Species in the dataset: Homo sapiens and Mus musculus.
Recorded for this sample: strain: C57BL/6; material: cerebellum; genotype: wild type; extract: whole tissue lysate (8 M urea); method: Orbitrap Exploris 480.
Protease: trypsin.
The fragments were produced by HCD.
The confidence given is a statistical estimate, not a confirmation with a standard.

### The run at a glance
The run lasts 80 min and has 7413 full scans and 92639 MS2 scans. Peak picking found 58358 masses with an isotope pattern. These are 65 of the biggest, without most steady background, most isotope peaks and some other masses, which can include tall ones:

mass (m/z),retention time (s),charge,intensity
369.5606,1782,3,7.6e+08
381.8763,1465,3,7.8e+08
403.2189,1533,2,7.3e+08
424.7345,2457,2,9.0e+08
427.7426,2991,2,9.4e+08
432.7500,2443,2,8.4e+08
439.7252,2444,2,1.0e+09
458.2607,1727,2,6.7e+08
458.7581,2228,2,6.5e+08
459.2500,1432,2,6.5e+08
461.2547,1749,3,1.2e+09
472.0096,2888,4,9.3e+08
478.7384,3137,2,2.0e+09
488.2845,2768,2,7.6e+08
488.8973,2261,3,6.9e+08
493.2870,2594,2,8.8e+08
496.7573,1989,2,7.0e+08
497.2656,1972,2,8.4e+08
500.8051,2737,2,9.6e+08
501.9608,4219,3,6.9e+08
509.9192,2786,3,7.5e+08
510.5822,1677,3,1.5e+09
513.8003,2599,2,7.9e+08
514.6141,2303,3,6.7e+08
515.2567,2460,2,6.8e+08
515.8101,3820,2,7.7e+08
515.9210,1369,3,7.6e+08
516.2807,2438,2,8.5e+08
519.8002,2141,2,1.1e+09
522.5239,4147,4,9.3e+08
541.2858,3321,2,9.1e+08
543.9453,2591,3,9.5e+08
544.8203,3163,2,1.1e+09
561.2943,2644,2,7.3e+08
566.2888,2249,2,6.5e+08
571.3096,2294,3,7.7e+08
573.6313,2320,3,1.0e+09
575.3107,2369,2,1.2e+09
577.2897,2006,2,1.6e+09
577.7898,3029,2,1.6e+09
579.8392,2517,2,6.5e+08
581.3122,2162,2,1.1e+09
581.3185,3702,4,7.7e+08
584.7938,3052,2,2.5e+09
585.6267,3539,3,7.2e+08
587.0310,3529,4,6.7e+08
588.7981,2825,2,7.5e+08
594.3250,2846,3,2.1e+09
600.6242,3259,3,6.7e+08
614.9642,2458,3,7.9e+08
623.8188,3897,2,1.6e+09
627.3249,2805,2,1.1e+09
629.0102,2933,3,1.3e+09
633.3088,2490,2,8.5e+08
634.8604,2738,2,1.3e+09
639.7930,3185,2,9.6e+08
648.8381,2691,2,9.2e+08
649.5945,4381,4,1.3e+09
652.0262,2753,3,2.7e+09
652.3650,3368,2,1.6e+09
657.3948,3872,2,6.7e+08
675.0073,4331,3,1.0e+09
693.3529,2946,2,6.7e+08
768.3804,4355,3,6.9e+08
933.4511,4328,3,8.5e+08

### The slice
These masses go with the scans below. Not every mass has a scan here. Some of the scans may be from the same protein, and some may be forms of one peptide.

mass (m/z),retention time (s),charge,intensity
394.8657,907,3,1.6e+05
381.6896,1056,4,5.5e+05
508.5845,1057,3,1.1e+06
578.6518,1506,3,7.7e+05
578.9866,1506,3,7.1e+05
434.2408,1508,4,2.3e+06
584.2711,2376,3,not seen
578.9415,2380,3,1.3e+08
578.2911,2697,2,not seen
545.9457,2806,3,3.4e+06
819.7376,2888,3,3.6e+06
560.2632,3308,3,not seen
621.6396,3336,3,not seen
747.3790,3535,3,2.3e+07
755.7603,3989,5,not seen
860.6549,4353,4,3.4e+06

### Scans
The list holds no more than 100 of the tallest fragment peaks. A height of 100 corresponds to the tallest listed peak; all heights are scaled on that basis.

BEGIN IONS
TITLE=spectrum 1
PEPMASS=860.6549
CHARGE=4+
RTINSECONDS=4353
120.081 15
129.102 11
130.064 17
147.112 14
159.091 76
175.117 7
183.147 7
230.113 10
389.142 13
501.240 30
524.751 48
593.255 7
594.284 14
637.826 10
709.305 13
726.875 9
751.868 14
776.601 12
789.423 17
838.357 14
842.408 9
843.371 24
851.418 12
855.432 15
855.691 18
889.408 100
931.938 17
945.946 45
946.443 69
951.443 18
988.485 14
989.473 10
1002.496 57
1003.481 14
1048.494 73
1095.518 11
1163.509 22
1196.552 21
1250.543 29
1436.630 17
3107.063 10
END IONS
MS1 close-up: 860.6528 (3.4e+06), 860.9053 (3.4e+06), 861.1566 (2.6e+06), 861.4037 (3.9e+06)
Labelled peaks:
120.08	imm F
129.10	y1-H2O
147.11	y1
159.09	imm W
389.14	WSD internal
524.75	y9++
594.28	y5
637.83	b11++
709.31	y6
751.87	b13++
789.42	b6
838.36	y7
889.41	b15++
945.95	b16++
946.44	b16++ M+1
951.44	y8
1002.50	b17++
1048.49	y9
1095.52	b18++
1163.51	y10
1196.55	b20++
1250.54	y11
1436.63	y12
Interpretation: LDRFKEPPAYGPMC[Carbamidomethyl]DILWSDPLEDFGNEK
Assignment confidence: very high
Competing matches: -
From: Protein phosphatase 3 catalytic subunit alpha (Ppp3ca, P63328)

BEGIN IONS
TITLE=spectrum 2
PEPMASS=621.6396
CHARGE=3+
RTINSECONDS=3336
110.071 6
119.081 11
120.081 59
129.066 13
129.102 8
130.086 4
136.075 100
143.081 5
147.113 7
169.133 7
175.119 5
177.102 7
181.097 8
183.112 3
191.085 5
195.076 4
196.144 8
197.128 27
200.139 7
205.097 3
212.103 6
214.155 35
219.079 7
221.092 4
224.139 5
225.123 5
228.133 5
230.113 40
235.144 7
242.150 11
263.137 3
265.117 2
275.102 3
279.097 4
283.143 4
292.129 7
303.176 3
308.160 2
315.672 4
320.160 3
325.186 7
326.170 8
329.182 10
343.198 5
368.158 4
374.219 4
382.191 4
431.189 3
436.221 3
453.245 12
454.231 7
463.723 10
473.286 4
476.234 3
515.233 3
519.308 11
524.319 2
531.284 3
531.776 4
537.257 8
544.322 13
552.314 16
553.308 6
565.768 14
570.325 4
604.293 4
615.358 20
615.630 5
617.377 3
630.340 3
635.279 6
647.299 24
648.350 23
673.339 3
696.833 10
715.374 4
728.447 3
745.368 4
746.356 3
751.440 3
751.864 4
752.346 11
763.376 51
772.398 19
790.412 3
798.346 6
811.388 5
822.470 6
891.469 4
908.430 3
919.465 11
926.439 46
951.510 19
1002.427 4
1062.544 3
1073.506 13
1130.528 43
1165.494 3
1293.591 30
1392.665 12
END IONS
Labelled peaks:
120.08	imm F
129.10	y1-H2O
130.09	y1-NH3
136.08	imm Y
147.11	y1
177.10	GF-CO internal
200.14	y3-NH3++
205.10	GF internal
212.10	TQ-H2O internal
214.16	a2
221.09	YG internal
224.14	b2-H2O
225.12	b2-NH3
228.13	QV internal
230.11	TQ internal
235.14	VY-CO internal
242.15	b2
263.14	VY internal
279.10	YD internal
315.67	y5-H2O++
320.16	VYG internal
325.19	b3-H2O
326.17	b3-NH3
329.18	TQV internal
343.20	b3
368.16	YGF internal
382.19	y6++
453.25	b4-H2O
454.23	b4-NH3
463.72	y7++
519.31	y4
537.26	y8++
552.31	b5-H2O
565.77	y9++
570.33	b5
630.34	y5-H2O
647.30	y10++
648.35	y5
696.83	y11++
715.37	b6-H2O
745.37	y6-H2O
746.36	y6-NH3
751.86	y12-H2O++
752.35	y12-NH3++
763.38	y6
772.40	b7-H2O
790.41	b7
811.39	y13++
908.43	y7-H2O
919.47	b8-H2O
926.44	y7
1073.51	y8
1130.53	y9
1293.59	y10
1392.67	y11
Interpretation: QITQVYGFYDECLRK
Assignment confidence: very high
Competing matches: -
From: Serine/threonine-protein phosphatase 2A catalytic subunit alpha isoform (Ppp2ca, P63330) (or a close relative)

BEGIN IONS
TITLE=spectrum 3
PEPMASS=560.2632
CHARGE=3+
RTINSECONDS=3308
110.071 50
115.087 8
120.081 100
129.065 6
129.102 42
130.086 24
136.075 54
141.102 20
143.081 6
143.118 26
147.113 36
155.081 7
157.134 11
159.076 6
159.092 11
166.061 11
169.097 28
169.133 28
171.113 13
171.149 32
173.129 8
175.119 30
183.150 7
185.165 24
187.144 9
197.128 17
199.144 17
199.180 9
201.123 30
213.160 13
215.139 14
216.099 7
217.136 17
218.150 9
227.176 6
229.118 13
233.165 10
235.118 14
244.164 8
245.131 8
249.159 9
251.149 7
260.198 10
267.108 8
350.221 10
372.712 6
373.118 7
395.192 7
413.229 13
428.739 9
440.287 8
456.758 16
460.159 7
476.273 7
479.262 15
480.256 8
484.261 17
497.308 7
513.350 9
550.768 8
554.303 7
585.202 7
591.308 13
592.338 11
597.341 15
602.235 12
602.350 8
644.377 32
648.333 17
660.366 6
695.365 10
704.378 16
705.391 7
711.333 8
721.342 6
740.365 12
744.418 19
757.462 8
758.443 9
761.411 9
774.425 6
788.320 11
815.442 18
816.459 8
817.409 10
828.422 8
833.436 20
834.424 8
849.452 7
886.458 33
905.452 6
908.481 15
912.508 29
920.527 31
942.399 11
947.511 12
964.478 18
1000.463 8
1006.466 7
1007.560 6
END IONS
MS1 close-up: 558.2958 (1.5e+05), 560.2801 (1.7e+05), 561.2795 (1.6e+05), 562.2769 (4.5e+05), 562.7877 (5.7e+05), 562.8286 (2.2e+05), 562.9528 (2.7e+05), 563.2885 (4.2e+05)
Labelled peaks:
129.10	y1-H2O
130.09	y1-NH3
147.11	y1
260.20	y2
460.16	b4
476.27	y4
585.20	b6-NH3
591.31	y5
602.24	b6
704.38	y6
833.44	y7
964.48	y8
Interpretation: C[Carbamidomethyl]GNQAAIMELDDTLK
Assignment confidence: high
Competing matches: -
From: Serine/threonine-protein phosphatase 2A catalytic subunit alpha isoform (Ppp2ca, P63330) (or a close relative)

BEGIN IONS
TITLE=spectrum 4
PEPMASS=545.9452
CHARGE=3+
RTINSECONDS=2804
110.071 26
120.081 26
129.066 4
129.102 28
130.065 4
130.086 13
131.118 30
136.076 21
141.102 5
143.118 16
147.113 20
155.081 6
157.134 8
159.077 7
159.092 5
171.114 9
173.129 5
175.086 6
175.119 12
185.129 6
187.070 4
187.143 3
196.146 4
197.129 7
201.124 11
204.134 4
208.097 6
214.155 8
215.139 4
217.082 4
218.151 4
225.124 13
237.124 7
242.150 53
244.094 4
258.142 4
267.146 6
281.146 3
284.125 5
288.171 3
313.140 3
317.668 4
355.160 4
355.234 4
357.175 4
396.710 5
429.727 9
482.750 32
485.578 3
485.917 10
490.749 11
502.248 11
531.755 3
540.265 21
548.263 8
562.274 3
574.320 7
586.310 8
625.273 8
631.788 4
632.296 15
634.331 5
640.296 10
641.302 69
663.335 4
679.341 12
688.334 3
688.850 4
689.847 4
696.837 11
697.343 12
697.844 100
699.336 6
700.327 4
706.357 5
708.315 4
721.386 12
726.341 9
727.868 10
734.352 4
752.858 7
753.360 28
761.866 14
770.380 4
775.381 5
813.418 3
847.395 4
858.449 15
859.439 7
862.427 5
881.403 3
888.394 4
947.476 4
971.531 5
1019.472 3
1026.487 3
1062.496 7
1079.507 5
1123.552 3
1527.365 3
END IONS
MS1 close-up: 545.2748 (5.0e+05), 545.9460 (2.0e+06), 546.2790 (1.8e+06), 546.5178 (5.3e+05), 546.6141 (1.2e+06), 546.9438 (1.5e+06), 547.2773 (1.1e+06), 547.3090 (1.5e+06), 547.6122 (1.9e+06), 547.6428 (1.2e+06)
Labelled peaks:
120.08	imm F
129.07	AG internal
159.09	imm W
175.12	y1
214.16	a2
217.08	DT internal
225.12	b2-NH3
242.15	b2
355.23	b3
396.71	y6++
482.75	y8++
531.76	y9-NH3++
540.27	y9++
632.30	y10-H2O++
641.30	y10++
697.84	y11++
753.36	y12-NH3++
761.87	y12++
775.38	y6-NH3
947.48	y8-NH3
1062.50	y9-NH3
Interpretation: LQIW[Oxidation]DTAGQERFR
Assignment confidence: low
Competing matches: IQLW[Oxidation]DTAGQERFR (very low); LQLW[Oxidation]DTAGQERFR (very low)
From: Ras-related protein Rab-1B (Rab1b, Q9D1G1) (or a close relative), if the peptide is right

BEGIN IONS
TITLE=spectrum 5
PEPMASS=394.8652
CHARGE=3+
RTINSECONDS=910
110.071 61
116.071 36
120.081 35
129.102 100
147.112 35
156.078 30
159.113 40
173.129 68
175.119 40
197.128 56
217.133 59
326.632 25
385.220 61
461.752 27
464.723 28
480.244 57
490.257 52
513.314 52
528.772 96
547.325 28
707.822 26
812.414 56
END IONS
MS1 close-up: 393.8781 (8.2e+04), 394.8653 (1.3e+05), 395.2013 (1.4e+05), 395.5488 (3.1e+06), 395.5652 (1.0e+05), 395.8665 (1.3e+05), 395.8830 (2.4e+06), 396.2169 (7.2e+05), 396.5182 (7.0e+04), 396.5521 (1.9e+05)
Labelled peaks: no ion series assigned
Interpretation: no confident match

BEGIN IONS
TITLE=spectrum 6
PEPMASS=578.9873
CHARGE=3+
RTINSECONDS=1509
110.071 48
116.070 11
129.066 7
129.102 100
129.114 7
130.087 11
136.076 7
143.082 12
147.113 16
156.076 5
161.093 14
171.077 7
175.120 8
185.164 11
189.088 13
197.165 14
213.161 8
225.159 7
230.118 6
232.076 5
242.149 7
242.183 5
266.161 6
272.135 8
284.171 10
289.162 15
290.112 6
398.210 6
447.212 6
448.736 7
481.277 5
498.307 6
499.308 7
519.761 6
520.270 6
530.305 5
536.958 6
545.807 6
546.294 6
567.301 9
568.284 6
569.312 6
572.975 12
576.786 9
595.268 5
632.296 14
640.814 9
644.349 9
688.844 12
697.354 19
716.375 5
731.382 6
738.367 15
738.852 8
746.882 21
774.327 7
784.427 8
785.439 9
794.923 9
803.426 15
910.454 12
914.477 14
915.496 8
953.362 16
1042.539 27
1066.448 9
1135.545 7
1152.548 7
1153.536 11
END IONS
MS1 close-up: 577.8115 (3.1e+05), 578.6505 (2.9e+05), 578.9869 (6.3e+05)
Labelled peaks:
110.07	imm H
129.10	y1-H2O
130.09	y1-NH3
147.11	y1
225.16	b2-NH3
242.18	b2
266.16	y2-H2O
284.17	y2
398.21	y3
447.21	y7-NH3++
481.28	b9++
519.76	y9++
545.81	b10++
572.98	p-NH3+++
576.79	y10++
632.30	y11-NH3++
640.81	y11++
644.35	y5
688.84	y12-NH3++
697.35	y12++
738.37	y13-NH3++
746.88	y13++
794.92	y14-NH3++
803.43	y14++
910.45	y7
1135.55	y10-NH3
1152.55	y10
Interpretation: KLVLQNGAHEVFNHK as its M+1 isotope
Assignment confidence: very high
Competing matches: -
From: Quinone oxidoreductase (Cryz, P47199)

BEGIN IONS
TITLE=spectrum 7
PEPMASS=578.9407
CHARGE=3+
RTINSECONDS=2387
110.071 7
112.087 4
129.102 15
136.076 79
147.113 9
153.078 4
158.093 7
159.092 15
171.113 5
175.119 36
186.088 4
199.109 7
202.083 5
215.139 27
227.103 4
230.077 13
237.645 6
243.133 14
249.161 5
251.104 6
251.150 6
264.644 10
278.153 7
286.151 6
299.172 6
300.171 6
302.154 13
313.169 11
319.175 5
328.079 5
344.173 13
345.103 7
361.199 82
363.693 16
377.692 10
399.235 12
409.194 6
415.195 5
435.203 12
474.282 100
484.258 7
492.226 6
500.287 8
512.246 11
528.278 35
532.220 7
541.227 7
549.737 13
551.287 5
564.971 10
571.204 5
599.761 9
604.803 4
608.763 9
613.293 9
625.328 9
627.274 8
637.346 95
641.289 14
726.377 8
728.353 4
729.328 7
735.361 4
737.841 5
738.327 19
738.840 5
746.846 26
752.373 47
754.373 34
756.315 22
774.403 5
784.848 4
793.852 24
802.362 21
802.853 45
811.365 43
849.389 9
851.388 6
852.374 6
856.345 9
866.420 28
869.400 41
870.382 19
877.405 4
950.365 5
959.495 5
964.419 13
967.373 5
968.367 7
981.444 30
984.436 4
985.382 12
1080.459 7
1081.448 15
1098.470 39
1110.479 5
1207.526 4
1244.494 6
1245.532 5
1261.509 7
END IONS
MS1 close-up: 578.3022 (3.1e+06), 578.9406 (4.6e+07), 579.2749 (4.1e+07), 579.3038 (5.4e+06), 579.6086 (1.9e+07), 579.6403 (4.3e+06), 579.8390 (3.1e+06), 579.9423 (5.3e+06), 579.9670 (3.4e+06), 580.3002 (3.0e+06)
Labelled peaks:
112.09	imm R-NH3
136.08	imm Y
158.09	y1-NH3
159.09	imm W
175.12	y1
199.11	EP-CO internal
202.08	DN-CO internal
215.14	a2
227.10	EP internal
230.08	DN internal
237.65	y3++
243.13	b2
264.64	b4++
286.15	ER internal
300.17	LW internal
313.17	b5++
319.18	y4++
344.17	y2-NH3
345.10	DND internal
361.20	y2
377.69	b6++
399.24	b3
415.20	ERE internal
435.20	b7++
474.28	y3
492.23	b8++
512.25	EREP internal
528.28	b4
541.23	b9-NH3++
549.74	b9++
625.33	b5
637.35	y4
726.38	a6
737.84	y11-H2O++
738.33	y11-NH3++
746.85	y11++
752.37	y5
754.37	b6
802.36	y12-H2O++
802.85	y12-NH3++
811.37	y12++
849.39	y6-NH3
851.39	b7-H2O
852.37	b7-NH3
866.42	y6
869.40	b7
964.42	y7-NH3
981.44	y7
1080.46	b9-H2O
1081.45	b9-NH3
1098.47	b9
1110.48	y8
1207.53	y9
1244.49	b10-NH3
Interpretation: IEREPEDNDYLWR
Assignment confidence: very high
Competing matches: -
From: Anion exchange protein (Slc4a4, E9Q8N8)

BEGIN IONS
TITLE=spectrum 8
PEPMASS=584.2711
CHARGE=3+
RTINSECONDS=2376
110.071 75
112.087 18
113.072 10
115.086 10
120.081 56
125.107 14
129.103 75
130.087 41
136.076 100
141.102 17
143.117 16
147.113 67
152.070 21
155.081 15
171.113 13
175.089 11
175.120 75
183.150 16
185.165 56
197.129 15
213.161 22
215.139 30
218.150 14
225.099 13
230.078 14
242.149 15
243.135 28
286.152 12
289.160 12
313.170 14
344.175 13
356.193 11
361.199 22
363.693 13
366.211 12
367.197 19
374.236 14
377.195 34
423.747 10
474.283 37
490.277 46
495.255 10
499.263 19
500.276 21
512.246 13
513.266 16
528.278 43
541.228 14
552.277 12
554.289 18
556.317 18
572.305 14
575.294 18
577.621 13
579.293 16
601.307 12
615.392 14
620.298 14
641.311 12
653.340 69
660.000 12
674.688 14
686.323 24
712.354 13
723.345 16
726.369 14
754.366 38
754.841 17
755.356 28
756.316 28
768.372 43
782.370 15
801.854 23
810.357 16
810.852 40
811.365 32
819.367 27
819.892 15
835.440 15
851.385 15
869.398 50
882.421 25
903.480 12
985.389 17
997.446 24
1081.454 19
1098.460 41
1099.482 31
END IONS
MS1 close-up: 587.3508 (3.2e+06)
Compared with scan 7, the neutral mass is about 15.99 Da heavier. The peaks in common include scan 7's b2, b4, b5++, b6, b7, b9 and y1. Moved by the same mass: scan 7's y2 to 377.20, y3 to 490.28, y4 to 653.34, y5 to 768.37, y6 to 882.42.
Labelled peaks:
112.09	imm R-NH3
136.08	imm Y
175.12	y1
215.14	a2
243.14	b2
313.17	b5++
377.20	y2
490.28	y3
512.25	EREP internal
528.28	b4
541.23	b9-NH3++
653.34	y4
754.37	b6
754.84	y11++
768.37	y5
810.36	y12-H2O++
810.85	y12-NH3++
819.37	y12++
851.39	b7-H2O
869.40	b7
882.42	y6
997.45	y7
1081.45	b9-NH3
1098.46	b9
Interpretation: IEREPEDNDYLW[Oxidation]R
Assignment confidence: low
Competing matches: -
From: Anion exchange protein (Slc4a4, E9Q8N8), if the peptide is right

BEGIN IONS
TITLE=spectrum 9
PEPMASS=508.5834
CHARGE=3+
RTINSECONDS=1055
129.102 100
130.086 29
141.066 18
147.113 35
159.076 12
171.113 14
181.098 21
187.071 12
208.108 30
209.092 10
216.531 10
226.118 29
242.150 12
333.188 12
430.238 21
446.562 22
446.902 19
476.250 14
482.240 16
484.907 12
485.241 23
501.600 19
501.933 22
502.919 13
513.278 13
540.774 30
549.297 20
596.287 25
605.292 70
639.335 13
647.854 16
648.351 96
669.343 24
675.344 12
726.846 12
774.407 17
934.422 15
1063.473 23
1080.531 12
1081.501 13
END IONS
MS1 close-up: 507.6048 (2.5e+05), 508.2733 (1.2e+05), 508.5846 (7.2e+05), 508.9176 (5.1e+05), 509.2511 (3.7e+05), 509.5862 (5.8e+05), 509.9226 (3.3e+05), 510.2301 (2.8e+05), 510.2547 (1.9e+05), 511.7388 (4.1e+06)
Labelled peaks:
129.10	y1-H2O
130.09	y1-NH3
147.11	y1
159.08	a2
187.07	b2
446.56	y11+++
476.25	y8++
484.91	y12+++
540.77	y9++
596.29	y10-H2O++
605.29	y10++
669.34	y11++
726.85	y12++
1080.53	y9
Interpretation: ADKEEMTRLSTDK
Assignment confidence: very high
Competing matches: -
From: V-type proton ATPase subunit C 1 (Atp6v1c1, Q9Z1G3)

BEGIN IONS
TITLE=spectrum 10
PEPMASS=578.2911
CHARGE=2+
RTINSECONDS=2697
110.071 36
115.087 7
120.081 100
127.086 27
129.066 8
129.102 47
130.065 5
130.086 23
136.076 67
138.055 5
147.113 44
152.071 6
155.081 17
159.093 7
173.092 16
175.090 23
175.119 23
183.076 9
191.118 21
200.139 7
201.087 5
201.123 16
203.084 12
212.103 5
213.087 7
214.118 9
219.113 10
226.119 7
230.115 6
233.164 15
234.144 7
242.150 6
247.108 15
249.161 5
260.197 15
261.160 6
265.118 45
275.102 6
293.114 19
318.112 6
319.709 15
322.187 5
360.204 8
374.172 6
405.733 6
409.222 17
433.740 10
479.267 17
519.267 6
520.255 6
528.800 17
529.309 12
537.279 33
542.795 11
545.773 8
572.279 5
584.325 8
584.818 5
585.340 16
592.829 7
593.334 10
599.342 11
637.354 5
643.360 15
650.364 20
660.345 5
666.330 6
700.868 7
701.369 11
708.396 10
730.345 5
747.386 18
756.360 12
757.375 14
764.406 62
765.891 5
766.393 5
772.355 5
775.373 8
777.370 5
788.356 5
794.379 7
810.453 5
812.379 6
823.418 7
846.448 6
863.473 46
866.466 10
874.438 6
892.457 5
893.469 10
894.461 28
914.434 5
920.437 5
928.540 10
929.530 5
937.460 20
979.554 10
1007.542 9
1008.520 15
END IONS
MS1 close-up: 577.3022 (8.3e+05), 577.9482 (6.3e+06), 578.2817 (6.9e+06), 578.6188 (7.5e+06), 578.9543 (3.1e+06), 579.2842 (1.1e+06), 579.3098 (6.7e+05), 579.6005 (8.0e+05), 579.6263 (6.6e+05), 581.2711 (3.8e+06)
Labelled peaks:
120.08	imm F
136.08	imm Y
175.12	y1
265.12	a2
275.10	b2-H2O
293.11	b2
322.19	y2
374.17	b3-H2O
409.22	y3
519.27	y4-H2O
520.26	y4-NH3
537.28	y4
650.36	y5
730.35	b6-NH3
747.39	y6-NH3
764.41	y6
846.45	y7-NH3
863.47	y7
1008.52	y8-H2O
Interpretation: EYVNIQSFR
Assignment confidence: very high
Competing matches: -
From: Inositol polyphosphate 5-phosphatase OCRL (Ocrl, Q6NVF0)

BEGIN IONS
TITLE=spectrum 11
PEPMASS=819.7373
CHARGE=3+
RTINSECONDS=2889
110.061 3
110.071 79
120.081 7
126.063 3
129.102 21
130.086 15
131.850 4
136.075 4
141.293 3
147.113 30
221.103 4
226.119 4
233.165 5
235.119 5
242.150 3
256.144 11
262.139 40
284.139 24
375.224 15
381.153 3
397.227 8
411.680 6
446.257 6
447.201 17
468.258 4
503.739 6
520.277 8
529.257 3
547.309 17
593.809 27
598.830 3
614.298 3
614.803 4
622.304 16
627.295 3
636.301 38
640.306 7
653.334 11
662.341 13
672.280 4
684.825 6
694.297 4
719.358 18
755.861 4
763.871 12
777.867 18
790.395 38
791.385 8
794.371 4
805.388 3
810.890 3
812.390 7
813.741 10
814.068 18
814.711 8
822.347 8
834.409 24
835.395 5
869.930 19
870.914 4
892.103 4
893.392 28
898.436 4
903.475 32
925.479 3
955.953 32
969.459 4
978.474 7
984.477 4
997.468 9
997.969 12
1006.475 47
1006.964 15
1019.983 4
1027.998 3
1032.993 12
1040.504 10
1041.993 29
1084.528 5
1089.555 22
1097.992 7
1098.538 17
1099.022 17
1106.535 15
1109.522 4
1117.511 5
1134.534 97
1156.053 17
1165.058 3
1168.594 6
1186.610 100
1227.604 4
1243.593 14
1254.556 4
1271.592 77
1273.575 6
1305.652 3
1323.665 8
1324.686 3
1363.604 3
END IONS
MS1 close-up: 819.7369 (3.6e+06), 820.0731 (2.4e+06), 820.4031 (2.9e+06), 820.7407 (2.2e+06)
Labelled peaks:
110.07	imm H
120.08	imm F
129.10	y1-H2O
130.09	y1-NH3
147.11	y1
235.12	HP internal
242.15	LQ internal
256.14	PW-CO internal
262.14	y2
284.14	PW internal
375.22	y3
411.68	b6++
446.26	y4
447.20	b7++
468.26	PWIA internal
503.74	b8++
547.31	y5
593.81	y11++
627.30	b10-H2O++
636.30	b10++
640.31	PWIAGD internal
653.33	y12-H2O++
662.34	y6
684.83	b11++
694.30	b5
719.36	y7
777.87	b12++
790.40	y8
813.74	p-H2O+++
814.07	p-NH3+++
822.35	b6
834.41	b13++
869.93	b14++
893.39	b7
898.44	b15++
903.48	y9
955.95	b16++
997.47	b17-H2O++
997.97	b17-NH3++
1006.48	b8
1032.99	b18-H2O++
1041.99	b18++
1089.56	y10
1098.54	b19++
1106.54	a9
1117.51	b9-NH3
1134.53	b9
1156.05	b20++
1168.59	y11-H2O
1186.61	y11
1243.59	a10
1254.56	b10-NH3
1271.59	b10
1305.65	y12-H2O
1323.67	y12
Interpretation: RFTC[Carbamidomethyl]EQALQHPWIAGDTALDK
Assignment confidence: very high
Competing matches: -
From: Calcium/calmodulin-dependent protein kinase type 1 (Camk1, Q91YS8)

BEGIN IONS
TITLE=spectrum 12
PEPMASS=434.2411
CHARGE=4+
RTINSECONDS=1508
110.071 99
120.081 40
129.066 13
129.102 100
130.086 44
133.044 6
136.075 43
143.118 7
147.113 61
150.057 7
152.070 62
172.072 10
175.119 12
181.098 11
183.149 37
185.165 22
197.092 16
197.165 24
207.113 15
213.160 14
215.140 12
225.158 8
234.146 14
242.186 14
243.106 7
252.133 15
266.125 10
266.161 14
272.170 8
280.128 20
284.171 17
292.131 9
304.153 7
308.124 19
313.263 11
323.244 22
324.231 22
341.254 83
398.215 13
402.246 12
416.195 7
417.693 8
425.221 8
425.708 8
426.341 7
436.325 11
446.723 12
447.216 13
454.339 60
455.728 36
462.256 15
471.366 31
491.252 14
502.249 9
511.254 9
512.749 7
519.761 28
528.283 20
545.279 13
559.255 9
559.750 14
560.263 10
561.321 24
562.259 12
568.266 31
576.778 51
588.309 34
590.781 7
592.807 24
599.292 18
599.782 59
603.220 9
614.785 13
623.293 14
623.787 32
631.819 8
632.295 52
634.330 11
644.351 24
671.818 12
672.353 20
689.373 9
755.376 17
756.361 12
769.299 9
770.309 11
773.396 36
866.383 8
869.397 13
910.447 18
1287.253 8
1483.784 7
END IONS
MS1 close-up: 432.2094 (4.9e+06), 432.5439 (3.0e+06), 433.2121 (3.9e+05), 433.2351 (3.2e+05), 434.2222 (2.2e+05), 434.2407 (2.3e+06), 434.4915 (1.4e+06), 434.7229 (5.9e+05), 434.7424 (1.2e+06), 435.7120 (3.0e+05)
Labelled peaks:
110.07	imm H
120.08	imm F
129.07	GA internal
129.10	y1-H2O
130.09	y1-NH3
147.11	y1
172.07	NG internal
185.17	LV-CO internal
213.16	LV internal
225.16	b2-NH3
242.19	b2
243.11	QN internal
266.13	GAH internal
266.16	y2-H2O
284.17	y2
304.15	y7+++
313.26	a3
323.24	b3-H2O
324.23	b3-NH3
341.25	b3
398.22	y3
426.34	a4
436.33	b4-H2O
446.72	y7-H2O++
447.22	y7-NH3++
454.34	b4
455.73	y7++
491.25	y8++
511.25	y9-NH3++
519.76	y9++
545.28	y4
568.27	y10-NH3++
576.78	y10++
632.30	y11-NH3++
644.35	y5
755.38	y6-H2O
756.36	y6-NH3
773.40	y6
910.45	y7
Interpretation: KLVLQNGAHEVFNHK
Assignment confidence: very high
Competing matches: -
From: Quinone oxidoreductase (Cryz, P47199)

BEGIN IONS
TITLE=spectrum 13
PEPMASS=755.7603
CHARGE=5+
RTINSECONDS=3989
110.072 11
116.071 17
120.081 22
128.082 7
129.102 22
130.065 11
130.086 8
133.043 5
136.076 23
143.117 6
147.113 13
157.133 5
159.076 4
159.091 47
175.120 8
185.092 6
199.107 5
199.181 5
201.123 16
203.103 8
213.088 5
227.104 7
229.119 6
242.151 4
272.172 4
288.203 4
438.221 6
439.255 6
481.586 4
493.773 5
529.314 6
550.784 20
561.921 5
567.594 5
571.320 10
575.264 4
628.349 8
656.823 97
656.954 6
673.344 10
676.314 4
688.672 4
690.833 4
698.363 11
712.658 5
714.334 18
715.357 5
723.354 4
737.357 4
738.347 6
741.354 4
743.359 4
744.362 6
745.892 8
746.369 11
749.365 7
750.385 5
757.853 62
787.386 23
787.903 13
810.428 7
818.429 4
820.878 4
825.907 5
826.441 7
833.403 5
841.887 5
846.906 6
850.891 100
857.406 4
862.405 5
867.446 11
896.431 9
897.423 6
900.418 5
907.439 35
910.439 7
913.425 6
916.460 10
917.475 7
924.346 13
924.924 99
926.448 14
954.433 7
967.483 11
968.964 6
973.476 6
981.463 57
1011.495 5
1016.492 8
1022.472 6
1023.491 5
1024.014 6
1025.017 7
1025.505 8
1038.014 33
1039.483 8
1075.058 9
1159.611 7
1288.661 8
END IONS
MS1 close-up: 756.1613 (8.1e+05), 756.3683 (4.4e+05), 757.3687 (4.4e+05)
Labelled peaks:
110.07	imm H
133.04	imm C(cam)
157.13	a2
159.09	imm W
175.12	y1
185.09	SP internal
201.12	IS internal
213.09	DP internal
229.12	LD internal
242.15	LQ internal
272.17	y2
438.22	y12+++
481.59	b13+++
529.31	y5
550.78	y10++
567.59	y15+++
571.32	b10-H2O++
656.82	y12++
673.34	b12++
698.36	y6-NH3
714.33	y13++
757.85	y14++
787.39	b14++
826.44	b7
841.89	y15-H2O++
850.89	y15++
907.44	y16++
924.92	b16++
981.46	b17++
1038.01	b18++
1159.61	b10
1288.66	b11
Interpretation: ALDRLQEVPHEGPMC[Carbamidomethyl]DLLWSDPDDRGGWGISPR
Assignment confidence: very high
Competing matches: -
From: Serine/threonine-protein phosphatase 2A catalytic subunit alpha isoform (Ppp2ca, P63330) (or a close relative)

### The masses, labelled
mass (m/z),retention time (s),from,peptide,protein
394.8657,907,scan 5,unlabelled,-
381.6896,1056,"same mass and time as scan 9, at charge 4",ADKEEMTRLSTDK,Atp6v1c1
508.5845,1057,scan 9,ADKEEMTRLSTDK,Atp6v1c1
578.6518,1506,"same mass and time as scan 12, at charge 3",KLVLQNGAHEVFNHK,Cryz
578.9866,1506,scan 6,KLVLQNGAHEVFNHK as its M+1 isotope,Cryz
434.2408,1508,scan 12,KLVLQNGAHEVFNHK,Cryz
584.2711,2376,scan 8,IEREPEDNDYLW[Oxidation]R (uncertain),"Slc4a4, if the peptide is right"
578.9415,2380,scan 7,IEREPEDNDYLWR,Slc4a4
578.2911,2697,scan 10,EYVNIQSFR,Ocrl
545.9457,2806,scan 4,LQIW[Oxidation]DTAGQERFR (only a guess),"Rab1b (or a close relative), if the peptide is right"
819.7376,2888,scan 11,RFTC[Carbamidomethyl]EQALQHPWIAGDTALDK,Camk1
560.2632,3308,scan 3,C[Carbamidomethyl]GNQAAIMELDDTLK,Ppp2ca (or a close relative)
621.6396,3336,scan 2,QITQVYGFYDECLRK,Ppp2ca (or a close relative)
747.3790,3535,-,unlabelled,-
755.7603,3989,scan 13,ALDRLQEVPHEGPMC[Carbamidomethyl]DLLWSDPDDRGGWGISPR,Ppp2ca (or a close relative)
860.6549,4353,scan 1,LDRFKEPPAYGPMC[Carbamidomethyl]DILWSDPLEDFGNEK,Ppp3ca

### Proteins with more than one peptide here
- Scans 2, 3 and 13: 3 peptides of Serine/threonine-protein phosphatase 2A catalytic subunit alpha isoform (Ppp2ca, P63330). These scans cover residues 122-136, 182-214 and 269-283 of its 309 residues. Each could also come from a close relative.